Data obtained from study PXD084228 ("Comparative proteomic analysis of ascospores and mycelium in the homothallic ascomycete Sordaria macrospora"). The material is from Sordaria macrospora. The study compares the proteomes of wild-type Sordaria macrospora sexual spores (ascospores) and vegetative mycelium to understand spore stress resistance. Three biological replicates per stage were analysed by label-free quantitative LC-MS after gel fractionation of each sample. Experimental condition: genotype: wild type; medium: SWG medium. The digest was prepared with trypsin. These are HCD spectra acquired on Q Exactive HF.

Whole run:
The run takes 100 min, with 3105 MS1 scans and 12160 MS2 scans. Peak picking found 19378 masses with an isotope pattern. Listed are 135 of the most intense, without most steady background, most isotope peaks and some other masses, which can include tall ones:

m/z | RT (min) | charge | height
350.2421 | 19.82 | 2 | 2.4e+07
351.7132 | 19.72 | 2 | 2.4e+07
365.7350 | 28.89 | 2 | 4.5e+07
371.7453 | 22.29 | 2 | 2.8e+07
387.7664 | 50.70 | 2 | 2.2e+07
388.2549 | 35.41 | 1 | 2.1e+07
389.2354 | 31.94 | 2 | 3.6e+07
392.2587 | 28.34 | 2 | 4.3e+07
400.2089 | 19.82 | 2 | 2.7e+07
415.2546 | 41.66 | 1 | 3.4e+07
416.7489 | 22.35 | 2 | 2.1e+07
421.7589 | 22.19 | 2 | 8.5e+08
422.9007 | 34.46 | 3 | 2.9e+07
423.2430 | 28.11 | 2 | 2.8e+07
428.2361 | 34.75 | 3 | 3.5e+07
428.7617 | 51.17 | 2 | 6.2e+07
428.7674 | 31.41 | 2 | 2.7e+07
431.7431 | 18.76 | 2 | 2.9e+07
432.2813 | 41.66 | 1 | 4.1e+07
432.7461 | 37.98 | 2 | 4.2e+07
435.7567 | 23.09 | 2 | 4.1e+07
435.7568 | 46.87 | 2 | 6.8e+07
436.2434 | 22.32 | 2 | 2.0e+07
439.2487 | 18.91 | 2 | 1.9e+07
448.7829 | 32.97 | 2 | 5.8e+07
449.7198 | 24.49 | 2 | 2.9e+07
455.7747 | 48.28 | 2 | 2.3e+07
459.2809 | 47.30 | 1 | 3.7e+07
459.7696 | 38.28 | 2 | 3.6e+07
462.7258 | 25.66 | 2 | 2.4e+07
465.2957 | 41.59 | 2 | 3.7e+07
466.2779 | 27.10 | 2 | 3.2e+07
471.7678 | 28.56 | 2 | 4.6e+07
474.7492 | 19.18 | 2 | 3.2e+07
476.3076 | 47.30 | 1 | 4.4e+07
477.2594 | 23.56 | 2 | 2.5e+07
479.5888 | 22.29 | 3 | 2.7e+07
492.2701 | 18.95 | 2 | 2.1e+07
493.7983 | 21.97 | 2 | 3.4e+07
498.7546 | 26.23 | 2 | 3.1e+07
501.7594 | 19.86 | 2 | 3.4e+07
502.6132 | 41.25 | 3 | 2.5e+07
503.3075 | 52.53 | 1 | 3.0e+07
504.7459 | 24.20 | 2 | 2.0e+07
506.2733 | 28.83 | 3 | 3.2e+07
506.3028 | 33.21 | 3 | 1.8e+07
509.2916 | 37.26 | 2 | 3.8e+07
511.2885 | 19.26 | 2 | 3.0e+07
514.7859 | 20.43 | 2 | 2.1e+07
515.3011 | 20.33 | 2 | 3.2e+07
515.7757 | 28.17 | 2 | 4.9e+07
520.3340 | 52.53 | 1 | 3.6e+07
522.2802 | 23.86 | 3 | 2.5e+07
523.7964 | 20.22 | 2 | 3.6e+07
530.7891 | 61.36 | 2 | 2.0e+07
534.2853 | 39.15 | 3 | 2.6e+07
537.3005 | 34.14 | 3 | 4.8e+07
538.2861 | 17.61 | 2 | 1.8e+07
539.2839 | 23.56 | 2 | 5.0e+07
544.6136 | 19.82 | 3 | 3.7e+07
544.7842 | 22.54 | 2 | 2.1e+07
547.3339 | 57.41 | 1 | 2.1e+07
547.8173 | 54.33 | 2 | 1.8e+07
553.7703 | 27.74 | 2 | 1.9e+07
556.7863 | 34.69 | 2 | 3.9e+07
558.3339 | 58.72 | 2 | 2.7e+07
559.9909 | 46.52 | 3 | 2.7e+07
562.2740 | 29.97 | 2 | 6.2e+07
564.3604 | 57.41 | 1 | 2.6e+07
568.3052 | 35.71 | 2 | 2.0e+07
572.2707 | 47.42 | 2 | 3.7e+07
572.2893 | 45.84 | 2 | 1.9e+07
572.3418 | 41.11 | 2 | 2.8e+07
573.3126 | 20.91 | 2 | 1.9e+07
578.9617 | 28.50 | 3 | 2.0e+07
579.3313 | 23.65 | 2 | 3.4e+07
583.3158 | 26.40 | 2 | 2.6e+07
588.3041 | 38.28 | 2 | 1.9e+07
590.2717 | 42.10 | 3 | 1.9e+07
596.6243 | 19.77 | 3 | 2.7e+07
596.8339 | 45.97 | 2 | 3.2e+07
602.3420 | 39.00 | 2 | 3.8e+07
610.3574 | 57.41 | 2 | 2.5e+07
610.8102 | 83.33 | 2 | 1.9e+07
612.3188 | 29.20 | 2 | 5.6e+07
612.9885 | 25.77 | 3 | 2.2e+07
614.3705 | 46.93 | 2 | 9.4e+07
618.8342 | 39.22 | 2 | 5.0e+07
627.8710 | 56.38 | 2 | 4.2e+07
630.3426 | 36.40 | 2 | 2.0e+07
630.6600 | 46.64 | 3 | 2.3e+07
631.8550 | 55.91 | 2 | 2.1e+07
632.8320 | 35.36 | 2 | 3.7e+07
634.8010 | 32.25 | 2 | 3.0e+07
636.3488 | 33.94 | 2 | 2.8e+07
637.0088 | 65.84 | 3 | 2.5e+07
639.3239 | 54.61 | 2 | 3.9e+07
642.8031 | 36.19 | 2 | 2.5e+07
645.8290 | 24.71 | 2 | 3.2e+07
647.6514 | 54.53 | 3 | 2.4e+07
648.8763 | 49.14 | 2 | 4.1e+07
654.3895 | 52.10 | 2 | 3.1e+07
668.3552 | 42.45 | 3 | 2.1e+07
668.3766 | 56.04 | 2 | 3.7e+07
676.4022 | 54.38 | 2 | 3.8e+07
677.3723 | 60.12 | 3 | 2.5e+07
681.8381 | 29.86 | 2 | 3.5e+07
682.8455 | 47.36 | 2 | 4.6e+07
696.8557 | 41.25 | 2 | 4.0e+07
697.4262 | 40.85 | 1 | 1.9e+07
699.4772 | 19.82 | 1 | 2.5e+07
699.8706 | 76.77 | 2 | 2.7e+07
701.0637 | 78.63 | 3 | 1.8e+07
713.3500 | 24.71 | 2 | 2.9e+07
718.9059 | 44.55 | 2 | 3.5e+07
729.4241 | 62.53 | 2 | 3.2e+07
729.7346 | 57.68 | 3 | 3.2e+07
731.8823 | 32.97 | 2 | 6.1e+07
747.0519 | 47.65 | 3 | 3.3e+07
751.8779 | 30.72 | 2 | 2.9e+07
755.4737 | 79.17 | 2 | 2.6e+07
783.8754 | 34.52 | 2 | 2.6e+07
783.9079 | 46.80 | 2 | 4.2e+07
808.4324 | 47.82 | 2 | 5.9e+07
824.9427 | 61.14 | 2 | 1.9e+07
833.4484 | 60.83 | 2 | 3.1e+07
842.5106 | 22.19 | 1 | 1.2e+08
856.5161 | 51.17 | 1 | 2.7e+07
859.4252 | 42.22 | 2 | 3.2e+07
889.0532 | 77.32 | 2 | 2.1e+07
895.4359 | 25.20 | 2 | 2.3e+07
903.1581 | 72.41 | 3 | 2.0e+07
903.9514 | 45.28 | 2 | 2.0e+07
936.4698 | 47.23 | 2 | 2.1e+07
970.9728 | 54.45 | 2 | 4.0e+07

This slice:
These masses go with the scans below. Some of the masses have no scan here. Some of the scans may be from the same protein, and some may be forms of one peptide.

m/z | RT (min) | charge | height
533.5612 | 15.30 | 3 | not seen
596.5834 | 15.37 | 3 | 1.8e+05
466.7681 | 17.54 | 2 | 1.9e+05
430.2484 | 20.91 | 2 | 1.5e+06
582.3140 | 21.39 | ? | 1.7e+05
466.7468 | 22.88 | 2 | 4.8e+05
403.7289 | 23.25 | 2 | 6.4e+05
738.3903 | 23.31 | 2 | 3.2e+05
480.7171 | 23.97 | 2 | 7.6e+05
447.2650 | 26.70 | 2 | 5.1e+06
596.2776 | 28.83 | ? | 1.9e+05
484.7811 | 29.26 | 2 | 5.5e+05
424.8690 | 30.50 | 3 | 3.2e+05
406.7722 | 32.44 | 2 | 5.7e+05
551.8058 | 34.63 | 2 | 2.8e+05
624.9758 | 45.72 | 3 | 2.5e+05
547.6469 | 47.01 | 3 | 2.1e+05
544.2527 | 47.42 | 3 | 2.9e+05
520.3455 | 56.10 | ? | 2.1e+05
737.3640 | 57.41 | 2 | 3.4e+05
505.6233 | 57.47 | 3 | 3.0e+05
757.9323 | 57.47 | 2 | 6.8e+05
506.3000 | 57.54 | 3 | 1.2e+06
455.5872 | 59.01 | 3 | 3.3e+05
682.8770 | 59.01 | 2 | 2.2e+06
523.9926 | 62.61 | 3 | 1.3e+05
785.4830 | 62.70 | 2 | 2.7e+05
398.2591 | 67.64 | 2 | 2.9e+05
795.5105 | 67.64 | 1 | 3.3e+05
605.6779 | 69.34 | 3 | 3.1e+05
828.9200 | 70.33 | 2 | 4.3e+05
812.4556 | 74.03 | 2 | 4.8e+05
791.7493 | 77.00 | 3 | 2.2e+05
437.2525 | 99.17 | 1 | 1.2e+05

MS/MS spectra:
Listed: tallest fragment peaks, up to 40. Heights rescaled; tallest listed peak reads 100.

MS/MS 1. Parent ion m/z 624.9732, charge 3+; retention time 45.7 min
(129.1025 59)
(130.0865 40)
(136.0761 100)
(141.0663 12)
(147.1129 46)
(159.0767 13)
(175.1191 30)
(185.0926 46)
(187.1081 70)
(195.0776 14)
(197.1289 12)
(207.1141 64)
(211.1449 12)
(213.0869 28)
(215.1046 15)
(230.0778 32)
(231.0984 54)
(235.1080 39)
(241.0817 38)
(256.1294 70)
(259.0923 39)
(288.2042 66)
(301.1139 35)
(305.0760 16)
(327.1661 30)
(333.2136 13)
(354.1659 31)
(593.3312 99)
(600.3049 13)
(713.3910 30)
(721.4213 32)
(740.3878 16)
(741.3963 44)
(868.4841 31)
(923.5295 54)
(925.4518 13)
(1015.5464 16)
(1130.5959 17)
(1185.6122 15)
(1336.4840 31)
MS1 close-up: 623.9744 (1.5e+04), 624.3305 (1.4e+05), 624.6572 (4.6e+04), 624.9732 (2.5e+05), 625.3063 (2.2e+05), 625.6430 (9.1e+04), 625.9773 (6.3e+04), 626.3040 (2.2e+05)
Matched peaks:
- y_1, 147.11
- y_3, 333.21
- y_5, 593.33
- y_6, 721.42
- y_7, 868.48
- y_8, 1015.55
- y_9, 1130.60
- b_2, 259.09
- y_1-H2O, 129.10
- y_1-NH3, 130.09
- b_2-H2O, 241.08
- b_3-H2O, 354.17
- a_2, 231.10
- int(AND), 301.11
- immonium Y, 136.08
Peptide call: EELANDADFFKPYSVK
Match confidence: confident, 99%

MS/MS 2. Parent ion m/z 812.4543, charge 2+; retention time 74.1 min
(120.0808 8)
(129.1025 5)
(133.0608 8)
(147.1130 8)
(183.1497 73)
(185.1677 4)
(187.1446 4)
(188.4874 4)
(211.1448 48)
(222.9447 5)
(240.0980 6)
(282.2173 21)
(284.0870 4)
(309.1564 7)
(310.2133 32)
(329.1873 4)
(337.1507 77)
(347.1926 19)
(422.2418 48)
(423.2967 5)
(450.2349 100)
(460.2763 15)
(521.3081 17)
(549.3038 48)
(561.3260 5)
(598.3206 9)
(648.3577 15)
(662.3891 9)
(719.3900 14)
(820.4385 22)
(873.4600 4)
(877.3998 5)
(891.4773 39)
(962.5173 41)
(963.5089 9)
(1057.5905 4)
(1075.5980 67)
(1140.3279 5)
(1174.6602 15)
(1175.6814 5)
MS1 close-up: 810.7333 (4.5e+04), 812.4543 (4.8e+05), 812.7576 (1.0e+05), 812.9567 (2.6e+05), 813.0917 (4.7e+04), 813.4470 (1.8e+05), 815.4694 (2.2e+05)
Matched peaks:
- y_1, 147.11
- y_3, 347.19
- y_4, 460.28
- y_5, 561.33
- y_6, 648.36
- y_7, 719.39
- y_8, 820.44
- y_9, 891.48
- y_10, 962.52
- y_11, 1075.60
- y_12, 1174.66
- b_2, 240.10
- b_3, 337.15
- b_4, 450.23
- b_5, 549.30
- b_6, 662.39
- y_1-H2O, 129.10
- y_9-H2O, 873.46
- y_11-H2O, 1057.59
- a_3, 309.16
- a_4, 422.24
- a_5, 521.31
- int(PL-CO), 183.15
- int(PL), 211.14
- int(PLV), 310.21
- int(PLVL), 423.30
Peptide call: [Gln->pyro-Glu]-QQPLVLAATASTIAEK
Match confidence: confident, 99%

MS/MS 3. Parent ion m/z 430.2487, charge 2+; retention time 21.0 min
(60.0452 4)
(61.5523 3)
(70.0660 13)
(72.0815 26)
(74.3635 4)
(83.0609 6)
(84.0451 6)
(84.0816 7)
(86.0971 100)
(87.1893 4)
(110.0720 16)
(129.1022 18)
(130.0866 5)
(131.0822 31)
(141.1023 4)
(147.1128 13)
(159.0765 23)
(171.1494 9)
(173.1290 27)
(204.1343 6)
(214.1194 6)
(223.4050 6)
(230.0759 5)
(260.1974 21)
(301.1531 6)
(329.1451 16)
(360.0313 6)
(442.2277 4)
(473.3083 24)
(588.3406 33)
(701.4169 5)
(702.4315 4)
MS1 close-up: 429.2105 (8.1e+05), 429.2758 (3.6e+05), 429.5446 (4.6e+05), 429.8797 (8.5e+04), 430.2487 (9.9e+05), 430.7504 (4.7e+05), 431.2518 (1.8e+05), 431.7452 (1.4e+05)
Matched peaks:
- y_1, 147.11
- y_2, 260.20
- y_5, 473.31
- y_6, 588.34
- y_7, 701.42
- b_2, 159.08
- y_1-H2O, 129.10
- y_1-NH3, 130.09
- a_2, 131.08
- int(GGV), 214.12
- int(DGG), 230.08
- int(DGGV), 329.15
- immonium S, 60.05
- immonium V, 72.08
- immonium K-NH3, 84.08
- immonium L/I, 86.10
Peptide call: ASIDGGVLK
Match confidence: confident, 99%

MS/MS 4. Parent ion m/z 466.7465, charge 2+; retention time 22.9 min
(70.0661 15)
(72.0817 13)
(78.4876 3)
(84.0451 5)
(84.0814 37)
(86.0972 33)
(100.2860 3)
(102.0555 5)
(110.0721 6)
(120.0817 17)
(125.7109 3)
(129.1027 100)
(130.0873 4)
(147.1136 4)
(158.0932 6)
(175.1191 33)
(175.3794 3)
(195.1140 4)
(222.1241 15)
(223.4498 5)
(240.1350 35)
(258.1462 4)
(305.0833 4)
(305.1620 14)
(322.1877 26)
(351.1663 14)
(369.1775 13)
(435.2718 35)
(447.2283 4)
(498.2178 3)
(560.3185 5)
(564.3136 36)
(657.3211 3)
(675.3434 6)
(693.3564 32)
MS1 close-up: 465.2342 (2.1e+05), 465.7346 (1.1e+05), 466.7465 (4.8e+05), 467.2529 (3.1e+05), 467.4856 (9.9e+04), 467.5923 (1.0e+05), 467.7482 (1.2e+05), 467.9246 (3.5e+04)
Matched peaks:
- y_1, 175.12
- y_2, 322.19
- y_3, 435.27
- y_4, 564.31
- y_5, 693.36
- b_2, 240.14
- b_3, 369.18
- b_4, 498.22
- y_1-NH3, 158.09
- y_2-NH3, 305.16
- y_5-H2O, 675.34
- b_2-H2O, 222.12
- b_3-H2O, 351.17
- a_1, 84.05
- int(KE), 258.15
- immonium K-NH3, 84.08
- immonium L/I, 86.10
- immonium E, 102.06
- immonium F, 120.08
Peptide call: [Gln->pyro-Glu]-QKEELFR
Match confidence: confident, 99%

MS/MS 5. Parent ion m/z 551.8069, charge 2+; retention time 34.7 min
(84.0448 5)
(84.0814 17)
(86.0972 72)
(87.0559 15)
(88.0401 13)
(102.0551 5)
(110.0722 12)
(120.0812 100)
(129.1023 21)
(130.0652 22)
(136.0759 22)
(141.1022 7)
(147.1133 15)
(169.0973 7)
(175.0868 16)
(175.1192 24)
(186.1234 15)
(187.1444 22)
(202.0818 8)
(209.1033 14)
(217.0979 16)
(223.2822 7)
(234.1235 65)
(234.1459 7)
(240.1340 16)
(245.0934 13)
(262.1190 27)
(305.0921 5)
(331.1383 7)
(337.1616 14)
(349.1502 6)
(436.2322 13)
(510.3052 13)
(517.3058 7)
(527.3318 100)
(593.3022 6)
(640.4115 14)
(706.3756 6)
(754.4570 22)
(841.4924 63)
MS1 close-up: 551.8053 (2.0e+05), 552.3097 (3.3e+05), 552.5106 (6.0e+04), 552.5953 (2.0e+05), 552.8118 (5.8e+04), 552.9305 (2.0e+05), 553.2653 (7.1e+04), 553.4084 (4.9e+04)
Matched peaks:
- y_1, 175.12
- y_5, 527.33
- y_6, 640.41
- y_7, 754.46
- y_8, 841.49
- b_2, 262.12
- b_3, 349.15
- y_5-NH3, 510.31
- b_2-NH3, 245.09
- b_3-H2O, 331.14
- a_1, 87.06
- a_2, 234.12
- int(PA-CO), 141.10
- int(PA), 169.10
- int(SN), 202.08
- int(PAA), 240.13
- immonium L/I, 86.10
- immonium F, 120.08
Peptide call: NFSNIPAALR
Match confidence: confident, 99%

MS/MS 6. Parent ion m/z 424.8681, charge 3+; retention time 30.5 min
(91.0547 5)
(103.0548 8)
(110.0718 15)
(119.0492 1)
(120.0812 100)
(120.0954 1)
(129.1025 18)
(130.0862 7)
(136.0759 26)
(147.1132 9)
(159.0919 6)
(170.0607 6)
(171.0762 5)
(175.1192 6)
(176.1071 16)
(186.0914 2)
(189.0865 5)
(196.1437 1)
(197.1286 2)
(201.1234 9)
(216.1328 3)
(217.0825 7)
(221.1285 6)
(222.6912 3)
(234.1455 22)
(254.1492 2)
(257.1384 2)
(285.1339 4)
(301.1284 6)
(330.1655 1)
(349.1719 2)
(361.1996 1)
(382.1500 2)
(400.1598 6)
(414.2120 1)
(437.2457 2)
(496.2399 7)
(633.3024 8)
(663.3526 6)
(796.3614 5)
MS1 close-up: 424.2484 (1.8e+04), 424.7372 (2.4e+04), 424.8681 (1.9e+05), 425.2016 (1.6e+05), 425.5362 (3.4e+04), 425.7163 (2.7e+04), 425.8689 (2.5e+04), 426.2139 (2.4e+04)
Matched peaks:
- y_1, 147.11
- y_2, 234.15
- y_3, 349.17
- y_4, 496.24
- y_5, 633.30
- y_6, 796.36
- y_1-H2O, 129.10
- y_1-NH3, 130.09
- y_2-H2O, 216.13
- a_2, 221.13
- int(TD-CO), 189.09
- int(TD), 217.08
- int(HF-CO), 257.14
- int(HF), 285.13
- int(YH), 301.13
- int(TDL), 330.17
- int(HFD), 400.16
- int(LYH), 414.21
- immonium H, 110.07
- immonium F, 120.08
- immonium Y, 136.08
Peptide call: FTDLYHFDSK
Match confidence: confident, 99%

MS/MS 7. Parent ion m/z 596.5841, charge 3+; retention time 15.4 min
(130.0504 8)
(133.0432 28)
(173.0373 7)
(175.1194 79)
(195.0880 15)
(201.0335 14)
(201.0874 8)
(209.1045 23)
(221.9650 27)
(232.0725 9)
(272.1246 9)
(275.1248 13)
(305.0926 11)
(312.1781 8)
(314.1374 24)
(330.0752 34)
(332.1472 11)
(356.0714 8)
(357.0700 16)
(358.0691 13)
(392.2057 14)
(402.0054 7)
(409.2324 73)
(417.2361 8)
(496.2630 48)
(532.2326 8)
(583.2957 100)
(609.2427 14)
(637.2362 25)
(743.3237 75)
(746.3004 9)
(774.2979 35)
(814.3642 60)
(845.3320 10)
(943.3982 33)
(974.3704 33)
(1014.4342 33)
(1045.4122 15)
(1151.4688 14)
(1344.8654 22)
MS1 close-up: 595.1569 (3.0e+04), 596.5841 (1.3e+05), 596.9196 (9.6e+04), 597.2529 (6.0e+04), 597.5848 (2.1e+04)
Matched peaks:
- y_1, 175.12
- y_2, 312.18
- y_3, 409.23
- y_4, 496.26
- y_5, 583.30
- y_6, 743.32
- y_7, 814.36
- y_8, 943.40
- y_9, 1014.43
- b_2, 201.03
- b_3, 330.08
- b_6, 637.24
- b_7, 774.30
- b_8, 845.33
- b_9, 974.37
- b_10, 1045.41
- y_3-NH3, 392.21
- a_2, 173.04
- a_6, 609.24
- a_7, 746.30
- int(GH), 195.09
- int(AE), 201.09
- int(HA), 209.10
- int(AC[Carbamidomethyl]), 232.07
- int(AEA), 272.12
- int(HH), 275.12
- int(GHH), 332.15
- immonium C(cam), 133.04
Peptide call: C[Pyro-carbamidomethyl]GELGHHAEAC[Carbamidomethyl]SSPHR
Match confidence: likely, 75%

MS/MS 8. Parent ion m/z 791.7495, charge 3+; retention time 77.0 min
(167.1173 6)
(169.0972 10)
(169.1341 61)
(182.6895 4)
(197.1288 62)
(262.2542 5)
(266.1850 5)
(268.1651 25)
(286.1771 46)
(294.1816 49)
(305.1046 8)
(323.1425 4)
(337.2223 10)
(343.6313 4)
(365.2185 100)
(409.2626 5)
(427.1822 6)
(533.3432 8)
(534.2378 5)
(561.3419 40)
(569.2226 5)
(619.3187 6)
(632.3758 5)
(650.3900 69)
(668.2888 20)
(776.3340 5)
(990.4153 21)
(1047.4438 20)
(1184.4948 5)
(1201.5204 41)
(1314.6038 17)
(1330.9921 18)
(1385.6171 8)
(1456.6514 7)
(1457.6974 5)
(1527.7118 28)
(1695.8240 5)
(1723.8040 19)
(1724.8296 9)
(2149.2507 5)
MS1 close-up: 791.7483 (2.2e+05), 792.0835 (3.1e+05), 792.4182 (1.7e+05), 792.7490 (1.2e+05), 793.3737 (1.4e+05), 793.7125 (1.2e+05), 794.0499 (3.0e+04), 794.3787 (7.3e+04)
Matched peaks:
- y_3, 286.18
- y_7, 650.39
- b_5, 569.22
- b_6, 668.29
- b_9, 990.42
- b_10, 1047.44
- b_12, 1201.52
- b_13, 1314.60
- b_14, 1385.62
- b_16, 1527.71
- y_3-H2O, 268.17
- b_12-NH3, 1184.49
- int(PVP), 294.18
- int(NHA), 323.14
- int(APVP), 365.22
- int(PVPPVA), 561.34
Peptide call: [Gln->pyro-Glu]-QDDLNVNHAGPGLAAAPVPPVAPVA
Match confidence: probable, 90%

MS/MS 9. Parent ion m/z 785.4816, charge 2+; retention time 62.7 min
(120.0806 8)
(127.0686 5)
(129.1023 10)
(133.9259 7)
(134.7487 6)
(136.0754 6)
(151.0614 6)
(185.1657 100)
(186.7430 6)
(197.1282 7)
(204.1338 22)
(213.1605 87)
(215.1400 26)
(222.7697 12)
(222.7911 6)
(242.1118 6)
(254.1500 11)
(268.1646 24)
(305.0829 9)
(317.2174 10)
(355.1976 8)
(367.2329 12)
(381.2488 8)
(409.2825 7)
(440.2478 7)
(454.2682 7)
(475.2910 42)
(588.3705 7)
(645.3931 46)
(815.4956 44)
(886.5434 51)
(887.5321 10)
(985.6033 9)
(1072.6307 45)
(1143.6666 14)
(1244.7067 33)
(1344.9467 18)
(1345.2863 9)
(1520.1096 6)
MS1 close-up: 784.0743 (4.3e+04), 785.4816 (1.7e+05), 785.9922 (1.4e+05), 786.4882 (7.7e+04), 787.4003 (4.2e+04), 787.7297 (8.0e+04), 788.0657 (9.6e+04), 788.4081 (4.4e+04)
Matched peaks:
- y_2, 204.13
- y_3, 317.22
- y_5, 475.29
- y_6, 588.37
- y_7, 645.39
- y_9, 815.50
- y_10, 886.54
- y_11, 985.60
- y_12, 1072.63
- y_13, 1143.67
- y_14, 1244.71
- b_2, 213.16
- y_1-H2O, 129.10
- b_4-H2O, 409.28
- a_2, 185.17
- int(IT-H2O), 197.13
- int(IT), 215.14
Peptide call: VIITASVAGLGIGTIGK
Match confidence: confident, 99%

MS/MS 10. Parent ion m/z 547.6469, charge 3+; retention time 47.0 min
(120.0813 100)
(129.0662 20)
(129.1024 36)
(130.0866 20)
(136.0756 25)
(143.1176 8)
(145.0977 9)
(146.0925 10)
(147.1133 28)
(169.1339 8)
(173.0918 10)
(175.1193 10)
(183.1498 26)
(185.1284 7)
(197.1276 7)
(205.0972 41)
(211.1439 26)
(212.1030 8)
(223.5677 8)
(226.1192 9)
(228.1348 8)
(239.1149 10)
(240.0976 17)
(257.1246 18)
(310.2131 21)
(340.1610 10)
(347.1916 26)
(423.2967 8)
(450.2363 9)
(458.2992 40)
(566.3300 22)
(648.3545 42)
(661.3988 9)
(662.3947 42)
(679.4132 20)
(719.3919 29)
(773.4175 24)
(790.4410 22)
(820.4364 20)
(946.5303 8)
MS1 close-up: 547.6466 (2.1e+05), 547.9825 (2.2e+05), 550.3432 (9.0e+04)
Compared with scan 2, this peptide measures about 17.02 Da heavier. The peaks in common include scan 2's y_1, y_3, y_6, y_7 and y_8. Shifted by that mass: that scan's b_2 to 257.12, b_5 to 566.33, b_6 to 679.41.
Matched peaks:
- y_1, 147.11
- y_3, 347.19
- y_6, 648.35
- y_7, 719.39
- y_8, 820.44
- b_2, 257.12
- b_5, 566.33
- b_6, 679.41
- y_1-H2O, 129.10
- y_1-NH3, 130.09
- b_2-H2O, 239.11
- b_2-NH3, 240.10
- b_4-NH3, 450.24
- b_6-H2O, 661.40
- int(PLV), 310.21
- int(PLVL), 423.30
Peptide call: QQPLVLAATASTIAEK
Match confidence: confident, 99%

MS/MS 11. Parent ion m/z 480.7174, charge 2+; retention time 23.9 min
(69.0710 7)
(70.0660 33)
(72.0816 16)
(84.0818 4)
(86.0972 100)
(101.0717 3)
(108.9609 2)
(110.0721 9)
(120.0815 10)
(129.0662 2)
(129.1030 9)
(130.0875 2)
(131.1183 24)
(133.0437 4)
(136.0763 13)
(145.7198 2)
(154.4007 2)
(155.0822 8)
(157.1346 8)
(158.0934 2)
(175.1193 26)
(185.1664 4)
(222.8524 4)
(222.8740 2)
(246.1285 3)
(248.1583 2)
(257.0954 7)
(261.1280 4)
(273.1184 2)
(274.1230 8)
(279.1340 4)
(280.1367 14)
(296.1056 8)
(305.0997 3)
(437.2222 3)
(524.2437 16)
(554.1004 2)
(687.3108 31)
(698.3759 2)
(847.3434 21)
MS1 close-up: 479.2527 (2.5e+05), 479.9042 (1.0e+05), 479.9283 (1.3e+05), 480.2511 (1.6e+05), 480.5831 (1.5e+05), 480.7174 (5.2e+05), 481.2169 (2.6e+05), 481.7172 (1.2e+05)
Matched peaks:
- y_1, 175.12
- y_4, 524.24
- y_5, 687.31
- y_6, 847.34
- b_2, 274.12
- y_1-NH3, 158.09
- y_2-NH3, 273.12
- a_2, 246.13
- immonium L/I, 86.10
- immonium F, 120.08
- immonium C(cam), 133.04
- immonium Y, 136.08
Peptide call: IC[Carbamidomethyl]YSFDR
Match confidence: confident, 99%

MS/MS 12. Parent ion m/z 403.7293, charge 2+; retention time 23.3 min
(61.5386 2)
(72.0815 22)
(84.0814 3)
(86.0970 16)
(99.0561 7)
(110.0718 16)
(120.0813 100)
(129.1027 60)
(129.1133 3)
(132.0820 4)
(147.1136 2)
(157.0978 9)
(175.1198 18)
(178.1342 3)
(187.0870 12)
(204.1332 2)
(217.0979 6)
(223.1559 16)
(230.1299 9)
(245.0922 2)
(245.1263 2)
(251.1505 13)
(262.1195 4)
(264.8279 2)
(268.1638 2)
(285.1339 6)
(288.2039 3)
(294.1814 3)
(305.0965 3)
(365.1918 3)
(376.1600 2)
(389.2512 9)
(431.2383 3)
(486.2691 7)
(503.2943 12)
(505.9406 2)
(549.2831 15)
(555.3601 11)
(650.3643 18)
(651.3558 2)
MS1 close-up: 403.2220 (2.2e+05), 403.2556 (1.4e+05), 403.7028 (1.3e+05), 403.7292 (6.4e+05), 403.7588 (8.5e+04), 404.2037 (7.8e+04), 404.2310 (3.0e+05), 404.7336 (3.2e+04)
Matched peaks:
- y_1, 175.12
- y_2, 288.20
- y_3, 389.25
- y_4, 503.29
- y_5, 650.36
- b_2, 157.10
- y_4-NH3, 486.27
- a_2, 129.10
- int(FN), 262.12
- immonium V, 72.08
- immonium L/I, 86.10
- immonium F, 120.08
- immonium R, 129.11
Peptide call: GVFNTIR
Match confidence: confident, 99%

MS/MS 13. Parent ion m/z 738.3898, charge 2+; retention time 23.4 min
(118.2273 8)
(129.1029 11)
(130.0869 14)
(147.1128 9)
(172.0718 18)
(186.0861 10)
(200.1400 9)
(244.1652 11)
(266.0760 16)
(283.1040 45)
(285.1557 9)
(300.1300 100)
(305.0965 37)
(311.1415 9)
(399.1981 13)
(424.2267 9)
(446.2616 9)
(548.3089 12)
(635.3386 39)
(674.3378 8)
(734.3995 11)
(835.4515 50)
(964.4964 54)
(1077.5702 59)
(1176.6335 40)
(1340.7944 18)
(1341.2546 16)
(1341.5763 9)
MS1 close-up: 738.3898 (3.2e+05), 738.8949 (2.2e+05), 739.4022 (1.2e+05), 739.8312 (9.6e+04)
Matched peaks:
- y_1, 147.11
- y_6, 548.31
- y_7, 635.34
- y_8, 734.40
- y_9, 835.45
- y_10, 964.50
- y_11, 1077.57
- y_12, 1176.63
- b_2, 172.07
- b_3, 300.13
- b_4, 399.20
- y_1-H2O, 129.10
- y_1-NH3, 130.09
- b_3-NH3, 283.10
- int(GQ), 186.09
- int(GQV), 285.16
Peptide call: NGQVLETVSGSSAVK
Match confidence: confident, 99%

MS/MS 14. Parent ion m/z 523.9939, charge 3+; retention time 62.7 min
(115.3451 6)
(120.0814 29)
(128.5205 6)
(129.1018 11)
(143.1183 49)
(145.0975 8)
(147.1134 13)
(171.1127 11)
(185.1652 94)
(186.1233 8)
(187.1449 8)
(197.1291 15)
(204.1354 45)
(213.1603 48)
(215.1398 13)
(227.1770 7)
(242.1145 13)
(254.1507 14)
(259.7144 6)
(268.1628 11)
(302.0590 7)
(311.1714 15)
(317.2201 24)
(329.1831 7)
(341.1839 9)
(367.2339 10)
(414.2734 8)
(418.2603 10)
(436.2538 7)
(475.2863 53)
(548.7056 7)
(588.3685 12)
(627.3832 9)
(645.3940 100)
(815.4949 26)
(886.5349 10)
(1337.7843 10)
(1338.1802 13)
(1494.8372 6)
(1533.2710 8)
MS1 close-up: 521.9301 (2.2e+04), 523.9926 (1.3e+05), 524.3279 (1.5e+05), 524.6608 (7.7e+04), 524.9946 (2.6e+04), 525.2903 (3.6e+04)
Same neutral mass as scan 9, at another charge and at about the same time. Shared peaks include that scan's b_2, y_2, y_3, y_5, y_6, y_7, y_9 and y_10.
Matched peaks:
- y_1, 147.11
- y_2, 204.14
- y_3, 317.22
- y_4, 418.26
- y_5, 475.29
- y_6, 588.37
- y_7, 645.39
- y_9, 815.49
- y_10, 886.53
- b_2, 213.16
- y_1-H2O, 129.10
- y_2-H2O, 186.12
- y_7-H2O, 627.38
- a_2, 185.17
- int(VA-CO), 143.12
- int(VA), 171.11
- int(IT-CO), 187.14
- int(IT-H2O), 197.13
- int(IT), 215.14
- int(II), 227.18
- int(ASVA), 329.18
Peptide call: VIITASVAGLGIGTIGK
Match confidence: confident, 99%

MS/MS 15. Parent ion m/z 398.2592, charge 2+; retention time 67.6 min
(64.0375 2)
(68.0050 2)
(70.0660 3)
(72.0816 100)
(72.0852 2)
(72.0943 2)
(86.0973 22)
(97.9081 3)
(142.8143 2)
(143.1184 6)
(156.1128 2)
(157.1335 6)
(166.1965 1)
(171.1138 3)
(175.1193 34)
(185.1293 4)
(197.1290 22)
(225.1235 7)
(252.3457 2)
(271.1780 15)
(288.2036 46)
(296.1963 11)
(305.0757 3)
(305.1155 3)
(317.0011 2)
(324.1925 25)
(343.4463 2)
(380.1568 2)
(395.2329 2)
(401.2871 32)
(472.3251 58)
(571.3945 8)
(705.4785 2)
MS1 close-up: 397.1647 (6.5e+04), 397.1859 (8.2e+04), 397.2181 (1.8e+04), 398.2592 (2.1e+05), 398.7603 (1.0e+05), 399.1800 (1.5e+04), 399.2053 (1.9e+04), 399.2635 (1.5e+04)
Matched peaks:
- y_1, 175.12
- y_2, 288.20
- y_3, 401.29
- y_4, 472.33
- y_5, 571.39
- b_2, 225.12
- b_3, 324.19
- b_4, 395.23
- y_2-NH3, 271.18
- a_2, 197.13
- a_3, 296.20
- int(VA-CO), 143.12
- int(AI-CO), 157.13
- int(VA), 171.11
- int(AI), 185.13
- immonium V, 72.08
- immonium L/I, 86.10
Peptide call: [Gln->pyro-Glu]-QLVAILR
Match confidence: confident, 98%

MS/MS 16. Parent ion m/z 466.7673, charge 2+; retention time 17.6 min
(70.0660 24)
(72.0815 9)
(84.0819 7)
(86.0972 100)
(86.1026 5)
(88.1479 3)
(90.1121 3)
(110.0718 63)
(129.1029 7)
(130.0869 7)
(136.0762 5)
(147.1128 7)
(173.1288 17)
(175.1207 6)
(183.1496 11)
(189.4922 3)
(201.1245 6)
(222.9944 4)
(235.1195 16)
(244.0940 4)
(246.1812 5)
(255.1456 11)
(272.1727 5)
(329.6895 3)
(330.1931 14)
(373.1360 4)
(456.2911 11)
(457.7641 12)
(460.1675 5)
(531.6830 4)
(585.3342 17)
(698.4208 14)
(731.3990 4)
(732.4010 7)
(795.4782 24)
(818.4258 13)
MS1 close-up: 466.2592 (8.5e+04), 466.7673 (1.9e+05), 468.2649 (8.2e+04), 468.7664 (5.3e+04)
Matched peaks:
- y_1, 175.12
- y_2, 272.17
- y_4, 456.29
- y_5, 585.33
- y_6, 698.42
- y_7, 795.48
- b_2, 235.12
- y_2-NH3, 255.15
- b_3-H2O, 330.19
- prec-H2O²⁺, 457.76
- immonium P, 70.07
- immonium L/I, 86.10
- immonium H, 110.07
Peptide call: HPLEALPR
Match confidence: probable, 90%

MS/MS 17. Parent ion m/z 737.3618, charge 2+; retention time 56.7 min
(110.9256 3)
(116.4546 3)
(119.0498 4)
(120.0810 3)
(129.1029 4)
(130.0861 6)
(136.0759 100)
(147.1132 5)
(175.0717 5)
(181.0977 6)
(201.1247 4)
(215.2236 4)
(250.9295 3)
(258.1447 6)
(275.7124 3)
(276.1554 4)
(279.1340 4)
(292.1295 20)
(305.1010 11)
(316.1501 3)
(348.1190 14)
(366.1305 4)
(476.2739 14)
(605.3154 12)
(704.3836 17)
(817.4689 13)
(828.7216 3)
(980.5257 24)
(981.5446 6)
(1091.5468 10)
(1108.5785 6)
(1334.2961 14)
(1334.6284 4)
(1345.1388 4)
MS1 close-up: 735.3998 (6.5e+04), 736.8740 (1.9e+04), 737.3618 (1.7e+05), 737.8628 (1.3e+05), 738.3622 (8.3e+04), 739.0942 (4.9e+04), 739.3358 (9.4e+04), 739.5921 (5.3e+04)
Matched peaks:
- y_1, 147.11
- y_2, 276.16
- y_4, 476.27
- y_5, 605.32
- y_6, 704.38
- y_7, 817.47
- y_8, 980.53
- b_3, 366.13
- y_1-H2O, 129.10
- y_1-NH3, 130.09
- y_2-H2O, 258.14
- b_3-H2O, 348.12
- a_2, 175.07
- int(SI), 201.12
- int(YQ), 292.13
- int(VES), 316.15
- immonium Y, 136.08
Peptide call: DSYQYLVESIEK
Match confidence: confident, 99%

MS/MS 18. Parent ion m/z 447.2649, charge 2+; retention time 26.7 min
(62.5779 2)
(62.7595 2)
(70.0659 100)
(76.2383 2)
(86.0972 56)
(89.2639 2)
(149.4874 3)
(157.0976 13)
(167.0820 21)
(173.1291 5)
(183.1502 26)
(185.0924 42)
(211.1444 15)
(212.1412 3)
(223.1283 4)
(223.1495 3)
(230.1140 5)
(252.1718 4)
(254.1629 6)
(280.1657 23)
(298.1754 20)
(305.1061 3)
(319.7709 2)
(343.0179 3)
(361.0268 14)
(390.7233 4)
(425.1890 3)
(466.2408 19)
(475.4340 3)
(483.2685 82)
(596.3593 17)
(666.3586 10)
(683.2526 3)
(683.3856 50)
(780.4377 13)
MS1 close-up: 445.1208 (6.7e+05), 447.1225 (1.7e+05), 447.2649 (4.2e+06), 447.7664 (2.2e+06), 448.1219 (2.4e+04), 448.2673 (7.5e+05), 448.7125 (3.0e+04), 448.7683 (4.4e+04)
Matched peaks: none
Peptide call: unassigned

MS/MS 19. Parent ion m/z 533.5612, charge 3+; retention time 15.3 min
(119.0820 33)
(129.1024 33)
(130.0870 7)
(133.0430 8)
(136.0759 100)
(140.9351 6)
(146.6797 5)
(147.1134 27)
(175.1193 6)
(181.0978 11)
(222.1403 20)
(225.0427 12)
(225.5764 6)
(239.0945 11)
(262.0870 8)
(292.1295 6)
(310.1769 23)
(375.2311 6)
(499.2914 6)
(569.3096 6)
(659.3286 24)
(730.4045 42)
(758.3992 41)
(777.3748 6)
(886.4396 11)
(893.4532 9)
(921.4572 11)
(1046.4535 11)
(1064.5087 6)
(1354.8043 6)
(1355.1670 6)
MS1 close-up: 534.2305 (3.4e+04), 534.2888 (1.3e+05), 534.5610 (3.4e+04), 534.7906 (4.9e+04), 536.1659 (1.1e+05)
Matched peaks:
- y_1, 175.12
- y_3, 375.23
- y_5, 569.31
- y_8, 886.44
- y_9, 1046.45
- b_2, 262.09
- immonium C(cam), 133.04
- immonium Y, 136.08
Peptide call: TC[Carbamidomethyl]YQC[Carbamidomethyl]SETGHISR
Match confidence: confident, 99%

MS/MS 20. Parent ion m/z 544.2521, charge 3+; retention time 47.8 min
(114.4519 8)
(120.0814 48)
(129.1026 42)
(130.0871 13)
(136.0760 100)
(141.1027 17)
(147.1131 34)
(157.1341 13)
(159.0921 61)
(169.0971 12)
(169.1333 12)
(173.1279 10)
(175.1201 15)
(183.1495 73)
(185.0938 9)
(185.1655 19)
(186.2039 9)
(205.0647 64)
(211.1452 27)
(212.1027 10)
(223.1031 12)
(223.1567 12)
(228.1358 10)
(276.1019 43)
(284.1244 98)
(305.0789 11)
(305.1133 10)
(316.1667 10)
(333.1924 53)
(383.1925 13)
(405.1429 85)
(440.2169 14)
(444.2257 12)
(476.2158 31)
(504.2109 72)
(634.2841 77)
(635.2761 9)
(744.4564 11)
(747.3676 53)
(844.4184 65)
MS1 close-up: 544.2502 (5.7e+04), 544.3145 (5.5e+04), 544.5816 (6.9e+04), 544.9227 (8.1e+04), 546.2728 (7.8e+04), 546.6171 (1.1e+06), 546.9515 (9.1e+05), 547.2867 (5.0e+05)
Matched peaks: none
Peptide call: no peptide assigned

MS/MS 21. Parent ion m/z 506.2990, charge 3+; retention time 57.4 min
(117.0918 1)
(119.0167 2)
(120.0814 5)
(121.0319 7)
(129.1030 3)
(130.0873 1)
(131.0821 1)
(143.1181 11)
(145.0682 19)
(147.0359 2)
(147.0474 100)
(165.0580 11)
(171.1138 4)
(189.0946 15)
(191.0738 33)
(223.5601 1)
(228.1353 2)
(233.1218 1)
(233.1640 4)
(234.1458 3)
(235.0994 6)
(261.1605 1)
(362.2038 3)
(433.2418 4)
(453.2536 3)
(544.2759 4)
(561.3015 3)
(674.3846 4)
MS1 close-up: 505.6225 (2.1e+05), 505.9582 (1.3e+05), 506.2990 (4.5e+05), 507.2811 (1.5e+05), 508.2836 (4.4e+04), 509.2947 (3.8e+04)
Matched peaks:
- y_2, 234.15
- y_4, 362.20
- y_5, 433.24
- y_6, 561.30
- y_7, 674.38
- b_2, 171.11
- b_3, 228.14
- y_1-H2O, 129.10
- y_1-NH3, 130.09
- y_6-NH3, 544.28
- a_2, 143.12
Peptide call: GLGLSAASALLQAGASK via the M+2 peak
Match confidence: probable, 90%

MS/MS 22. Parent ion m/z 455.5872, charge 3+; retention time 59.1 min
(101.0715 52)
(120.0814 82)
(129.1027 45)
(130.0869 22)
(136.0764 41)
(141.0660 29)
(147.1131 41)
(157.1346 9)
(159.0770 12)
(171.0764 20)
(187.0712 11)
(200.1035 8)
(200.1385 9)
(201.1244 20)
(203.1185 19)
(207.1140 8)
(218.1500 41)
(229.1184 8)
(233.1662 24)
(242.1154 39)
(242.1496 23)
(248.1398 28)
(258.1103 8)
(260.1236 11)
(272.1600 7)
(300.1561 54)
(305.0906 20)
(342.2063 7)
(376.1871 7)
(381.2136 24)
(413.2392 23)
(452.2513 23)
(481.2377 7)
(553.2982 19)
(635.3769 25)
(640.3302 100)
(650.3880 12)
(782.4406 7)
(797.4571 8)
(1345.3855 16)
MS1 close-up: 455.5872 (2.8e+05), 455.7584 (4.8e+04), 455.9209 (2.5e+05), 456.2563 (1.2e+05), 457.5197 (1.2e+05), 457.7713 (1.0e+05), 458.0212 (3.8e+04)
Matched peaks:
- y_1, 147.11
- y_2, 218.15
- y_3, 381.21
- y_4, 452.25
- y_5, 553.30
- y_6, 640.33
- b_2, 187.07
- b_3, 300.16
- b_4, 413.24
- y_1-H2O, 129.10
- y_1-NH3, 130.09
- y_2-H2O, 200.14
- y_2-NH3, 201.12
- a_2, 159.08
- a_3, 272.16
- int(QA), 200.10
- int(DL), 229.12
- int(STA-H2O), 242.12
- int(LQ), 242.15
- int(STA), 260.12
- immonium Q, 101.07
- immonium Y, 136.08
Peptide call: ADLLQAISTAYAK
Match confidence: confident, 99%

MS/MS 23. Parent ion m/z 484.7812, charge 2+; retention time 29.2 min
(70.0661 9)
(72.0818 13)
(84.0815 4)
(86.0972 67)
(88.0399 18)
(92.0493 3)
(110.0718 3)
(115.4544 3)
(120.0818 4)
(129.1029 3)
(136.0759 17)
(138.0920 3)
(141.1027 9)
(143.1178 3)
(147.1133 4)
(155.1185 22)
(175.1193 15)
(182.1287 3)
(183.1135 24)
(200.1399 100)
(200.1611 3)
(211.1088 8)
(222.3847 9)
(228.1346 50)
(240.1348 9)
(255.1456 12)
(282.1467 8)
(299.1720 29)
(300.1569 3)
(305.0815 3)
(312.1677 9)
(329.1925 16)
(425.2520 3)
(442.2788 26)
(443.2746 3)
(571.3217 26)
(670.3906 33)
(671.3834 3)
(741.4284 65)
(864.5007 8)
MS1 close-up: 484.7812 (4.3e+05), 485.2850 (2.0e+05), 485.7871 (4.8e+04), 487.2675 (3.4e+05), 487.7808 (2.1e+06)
Matched peaks:
- y_1, 175.12
- y_3, 329.19
- y_4, 442.28
- y_5, 571.32
- y_6, 670.39
- y_7, 741.43
- b_2, 228.13
- b_3, 299.17
- y_2-NH3, 255.15
- y_3-NH3, 312.17
- y_4-NH3, 425.25
- b_2-NH3, 211.11
- b_3-NH3, 282.15
- a_2, 200.14
- int(AVE), 300.16
- immonium P, 70.07
- immonium V, 72.08
- immonium L/I, 86.10
Peptide call: NLAVELGPR
Match confidence: confident, 99%

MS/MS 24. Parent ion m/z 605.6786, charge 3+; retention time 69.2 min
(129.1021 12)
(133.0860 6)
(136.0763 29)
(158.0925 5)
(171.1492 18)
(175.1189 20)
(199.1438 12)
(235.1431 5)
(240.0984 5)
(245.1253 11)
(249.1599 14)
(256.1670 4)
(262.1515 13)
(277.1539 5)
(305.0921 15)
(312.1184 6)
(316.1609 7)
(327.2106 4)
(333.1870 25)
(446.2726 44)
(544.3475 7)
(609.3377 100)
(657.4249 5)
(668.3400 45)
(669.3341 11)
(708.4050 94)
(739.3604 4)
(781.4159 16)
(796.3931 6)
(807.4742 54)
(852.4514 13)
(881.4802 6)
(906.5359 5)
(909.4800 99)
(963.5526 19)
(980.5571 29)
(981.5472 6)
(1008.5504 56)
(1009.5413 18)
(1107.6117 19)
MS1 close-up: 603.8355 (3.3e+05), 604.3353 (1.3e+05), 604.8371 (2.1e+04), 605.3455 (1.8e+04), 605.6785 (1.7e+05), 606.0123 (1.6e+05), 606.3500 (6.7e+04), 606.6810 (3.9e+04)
Matched peaks:
- y_1, 175.12
- y_2, 262.15
- y_3, 333.19
- y_4, 446.27
- y_5, 609.34
- y_6, 708.41
- y_7, 807.47
- y_8, 906.54
- y_9, 963.55
- b_3, 327.21
- b_5²⁺, 277.15
- b_6, 668.34
- b_7, 781.42
- b_8, 852.45
- b_9, 909.48
- b_10, 1008.55
- b_11, 1107.61
- y_1-NH3, 158.09
- y_2-NH3, 245.13
- y_3-NH3, 316.16
- a_9, 881.48
- a_10, 980.56
- int(VV-CO), 171.15
- int(VV), 199.14
- int(GVV), 256.17
- immonium Y, 136.08
Peptide call: LGRPEDIAGVVVYLASR
Match confidence: confident, 99%

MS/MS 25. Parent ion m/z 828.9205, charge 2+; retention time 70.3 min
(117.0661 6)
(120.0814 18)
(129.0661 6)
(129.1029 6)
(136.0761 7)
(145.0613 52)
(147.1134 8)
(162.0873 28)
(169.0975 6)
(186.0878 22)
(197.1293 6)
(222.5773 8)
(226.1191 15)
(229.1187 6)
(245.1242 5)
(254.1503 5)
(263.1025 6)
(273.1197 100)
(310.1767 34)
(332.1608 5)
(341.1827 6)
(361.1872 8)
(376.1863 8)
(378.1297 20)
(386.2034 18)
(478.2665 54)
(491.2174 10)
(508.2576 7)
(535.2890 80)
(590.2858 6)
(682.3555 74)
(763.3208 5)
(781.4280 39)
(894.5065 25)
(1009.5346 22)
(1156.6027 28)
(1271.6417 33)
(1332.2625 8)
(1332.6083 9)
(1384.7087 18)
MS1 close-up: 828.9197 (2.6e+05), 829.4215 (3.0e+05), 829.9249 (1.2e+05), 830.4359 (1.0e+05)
Matched peaks:
- y_1, 147.11
- y_2, 310.18
- y_4, 478.27
- y_5, 535.29
- y_6, 682.36
- y_7, 781.43
- y_8, 894.51
- y_9, 1009.53
- y_10, 1156.60
- y_11, 1271.64
- y_12, 1384.71
- b_2, 145.06
- b_3, 273.12
- b_4, 386.20
- b_7, 763.32
- y_1-H2O, 129.10
- a_2, 117.07
- a_3, 245.12
- int(PA), 169.10
- int(GQ), 186.09
- int(GPA), 226.12
- int(LD), 229.12
- int(DF), 263.10
- int(PAY), 332.16
- int(LDF), 376.19
- int(DFD), 378.13
- int(LDFD), 491.22
- immonium F, 120.08
- immonium Y, 136.08
Peptide call: SGQLDFDIVFGPAYK
Match confidence: confident, 99%

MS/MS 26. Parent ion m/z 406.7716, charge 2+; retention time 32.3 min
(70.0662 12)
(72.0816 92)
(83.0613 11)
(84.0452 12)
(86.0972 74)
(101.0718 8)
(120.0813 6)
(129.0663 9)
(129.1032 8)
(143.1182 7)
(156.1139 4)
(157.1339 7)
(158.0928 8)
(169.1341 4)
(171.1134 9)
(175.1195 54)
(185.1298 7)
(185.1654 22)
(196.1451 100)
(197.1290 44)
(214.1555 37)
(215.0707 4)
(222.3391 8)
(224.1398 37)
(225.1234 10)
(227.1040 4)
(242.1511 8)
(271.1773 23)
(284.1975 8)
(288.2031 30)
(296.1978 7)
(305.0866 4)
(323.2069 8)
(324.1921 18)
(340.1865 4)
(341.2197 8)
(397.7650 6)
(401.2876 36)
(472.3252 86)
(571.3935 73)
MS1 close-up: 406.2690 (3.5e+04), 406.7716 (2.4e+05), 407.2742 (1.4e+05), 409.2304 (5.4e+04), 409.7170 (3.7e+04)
Compared with scan 15, this peptide measures about 17.02 Da heavier. Recurring here: scan 15's y_1, y_2, y_3, y_4 and y_5. Shifted by that mass: that scan's b_2 to 242.15, b_3 to 341.22.
Matched peaks:
- y_1, 175.12
- y_2, 288.20
- y_3, 401.29
- y_4, 472.33
- y_5, 571.39
- b_2, 242.15
- b_3, 341.22
- y_1-NH3, 158.09
- y_2-NH3, 271.18
- b_2-H2O, 224.14
- b_2-NH3, 225.12
- b_3-H2O, 323.21
- b_3-NH3, 324.19
- a_1, 101.07
- a_2, 214.16
- prec-H2O²⁺, 397.77
- int(VA-CO), 143.12
- int(AI-CO), 157.13
- int(VA), 171.11
- int(AI), 185.13
- int(LVA), 284.20
- immonium V, 72.08
- immonium Q-NH3, 84.05
- immonium L/I, 86.10
Peptide call: QLVAILR
Match confidence: confident, 98%

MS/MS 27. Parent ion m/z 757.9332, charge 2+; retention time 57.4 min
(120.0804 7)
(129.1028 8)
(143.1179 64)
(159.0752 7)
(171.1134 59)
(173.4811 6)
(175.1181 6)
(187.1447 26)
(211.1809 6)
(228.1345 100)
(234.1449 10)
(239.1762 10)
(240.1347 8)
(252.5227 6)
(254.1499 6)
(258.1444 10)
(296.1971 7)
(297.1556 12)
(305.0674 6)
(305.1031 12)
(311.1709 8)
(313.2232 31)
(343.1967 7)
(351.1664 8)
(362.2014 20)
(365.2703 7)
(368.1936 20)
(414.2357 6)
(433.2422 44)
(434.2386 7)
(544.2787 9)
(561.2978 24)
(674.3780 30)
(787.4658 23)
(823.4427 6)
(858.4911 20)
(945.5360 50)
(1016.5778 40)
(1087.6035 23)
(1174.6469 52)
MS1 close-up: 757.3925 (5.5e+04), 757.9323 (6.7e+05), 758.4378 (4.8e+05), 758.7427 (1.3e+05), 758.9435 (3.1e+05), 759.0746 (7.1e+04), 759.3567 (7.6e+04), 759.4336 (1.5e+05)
Matched peaks:
- y_2, 234.14
- y_4, 362.20
- y_5, 433.24
- y_6, 561.30
- y_7, 674.38
- y_8, 787.47
- y_9, 858.49
- y_10, 945.54
- y_11, 1016.58
- y_12, 1087.60
- y_13, 1174.65
- b_2, 171.11
- b_3, 228.13
- y_1-H2O, 129.10
- y_6-NH3, 544.28
- a_2, 143.12
- int(SA), 159.08
- int(GLS-H2O), 240.13
- int(GLS), 258.14
- int(LSAA), 343.20
Peptide call: GLGLSAASALLQAGASK
Match confidence: confident, 99%

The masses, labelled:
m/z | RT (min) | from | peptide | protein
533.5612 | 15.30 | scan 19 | TC[Carbamidomethyl]YQC[Carbamidomethyl]SETGHISR | CCHC-type domain-containing protein (A0A8S8ZY21)
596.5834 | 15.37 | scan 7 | C[Pyro-carbamidomethyl]GELGHHAEAC[Carbamidomethyl]SSPHR (uncertain) | CCHC-type domain-containing protein (A0A8S8ZY21), if the peptide is right
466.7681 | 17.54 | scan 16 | HPLEALPR | Uncharacterized protein (A0A8S9A356)
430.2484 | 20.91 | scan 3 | ASIDGGVLK | URA5
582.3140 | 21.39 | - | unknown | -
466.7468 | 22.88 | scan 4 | [Gln->pyro-Glu]-QKEELFR | Thioredoxin domain-containing protein (A0A8S8ZHC2)
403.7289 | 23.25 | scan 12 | GVFNTIR | NADPH-dependent beta-ketoacyl reductase (RhlG) (A0A8S8ZGK9)
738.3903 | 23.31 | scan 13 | NGQVLETVSGSSAVK | Thioredoxin domain-containing protein (A0A8S8ZHC2)
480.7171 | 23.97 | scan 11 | IC[Carbamidomethyl]YSFDR | URA5
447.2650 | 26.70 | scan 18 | unknown | -
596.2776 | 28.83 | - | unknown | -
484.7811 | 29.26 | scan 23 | NLAVELGPR | NADPH-dependent beta-ketoacyl reductase (RhlG) (A0A8S8ZGK9)
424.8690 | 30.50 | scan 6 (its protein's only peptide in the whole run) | FTDLYHFDSK | NmrA-like domain-containing protein (A0A8S8ZD97) (rests on one peptide)
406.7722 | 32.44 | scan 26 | QLVAILR | Thioredoxin domain-containing protein (A0A8S8ZHC2)
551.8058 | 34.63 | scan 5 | NFSNIPAALR | COQ5
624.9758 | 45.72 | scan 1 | EELANDADFFKPYSVK | Thioredoxin domain-containing protein (A0A8S8ZHC2)
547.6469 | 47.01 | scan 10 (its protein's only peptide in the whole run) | QQPLVLAATASTIAEK | Uncharacterized protein (A0A8S9A5M3) (rests on one peptide)
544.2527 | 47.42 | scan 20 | unknown | -
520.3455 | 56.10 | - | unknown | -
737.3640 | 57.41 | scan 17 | DSYQYLVESIEK | COQ5
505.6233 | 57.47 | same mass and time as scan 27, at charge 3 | GLGLSAASALLQAGASK | NADPH-dependent beta-ketoacyl reductase (RhlG) (A0A8S8ZGK9)
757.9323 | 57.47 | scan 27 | GLGLSAASALLQAGASK | NADPH-dependent beta-ketoacyl reductase (RhlG) (A0A8S8ZGK9)
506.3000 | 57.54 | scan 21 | GLGLSAASALLQAGASK via the M+2 peak | NADPH-dependent beta-ketoacyl reductase (RhlG) (A0A8S8ZGK9)
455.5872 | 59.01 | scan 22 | ADLLQAISTAYAK | URA5
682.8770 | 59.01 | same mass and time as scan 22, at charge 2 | ADLLQAISTAYAK | URA5
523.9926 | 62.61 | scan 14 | VIITASVAGLGIGTIGK | NADPH-dependent beta-ketoacyl reductase (RhlG) (A0A8S8ZGK9)
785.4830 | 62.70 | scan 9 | VIITASVAGLGIGTIGK | NADPH-dependent beta-ketoacyl reductase (RhlG) (A0A8S8ZGK9)
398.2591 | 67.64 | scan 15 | [Gln->pyro-Glu]-QLVAILR | Thioredoxin domain-containing protein (A0A8S8ZHC2)
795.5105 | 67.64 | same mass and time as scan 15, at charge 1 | [Gln->pyro-Glu]-QLVAILR | Thioredoxin domain-containing protein (A0A8S8ZHC2)
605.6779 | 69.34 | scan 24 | LGRPEDIAGVVVYLASR | NADPH-dependent beta-ketoacyl reductase (RhlG) (A0A8S8ZGK9)
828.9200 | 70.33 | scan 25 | SGQLDFDIVFGPAYK | URA5
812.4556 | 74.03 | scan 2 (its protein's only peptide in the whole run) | [Gln->pyro-Glu]-QQPLVLAATASTIAEK | Uncharacterized protein (A0A8S9A5M3) (rests on one peptide)
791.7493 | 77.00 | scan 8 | [Gln->pyro-Glu]-QDDLNVNHAGPGLAAAPVPPVAPVA | CCHC-type domain-containing protein (A0A8S8ZY21)
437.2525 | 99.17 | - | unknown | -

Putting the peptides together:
- Scans 1, 4, 13, 15 and 26: 4 peptides of Thioredoxin domain-containing protein (SMACR_08463, A0A8S8ZHC2). These scans cover residues 90-104, 150-156, 185-191 and 239-254 of its 264 residues.
- Scans 3, 11, 22 and 25: 4 peptides of Orotate phosphoribosyltransferase (URA5, P18904). These scans cover residues 13-21, 45-57, 65-79 and 102-108 of its 232 residues.
- Scans 5 and 17: 2 peptides of 2-methoxy-6-polyprenyl-1,4-benzoquinol methylase, mitochondrial (COQ5, A0A8S8ZWR8). These scans cover residues 234-243 and 293-304 of its 346 residues.
- Scans 8 and 19: 2 peptides of CCHC-type domain-containing protein (SMACR_07647, A0A8S8ZY21). These scans cover residues 173-185 and 199-223 of its 223 residues. Scan 7 may belong here too.
- Scans 9, 12, 14, 21, 23, 24 and 27: 5 peptides of NADPH-dependent beta-ketoacyl reductase (RhlG) (SMACR_02554, A0A8S8ZGK9). These scans cover residues 28-44, 134-140, 158-174, 193-201 and 240-256 of its 287 residues.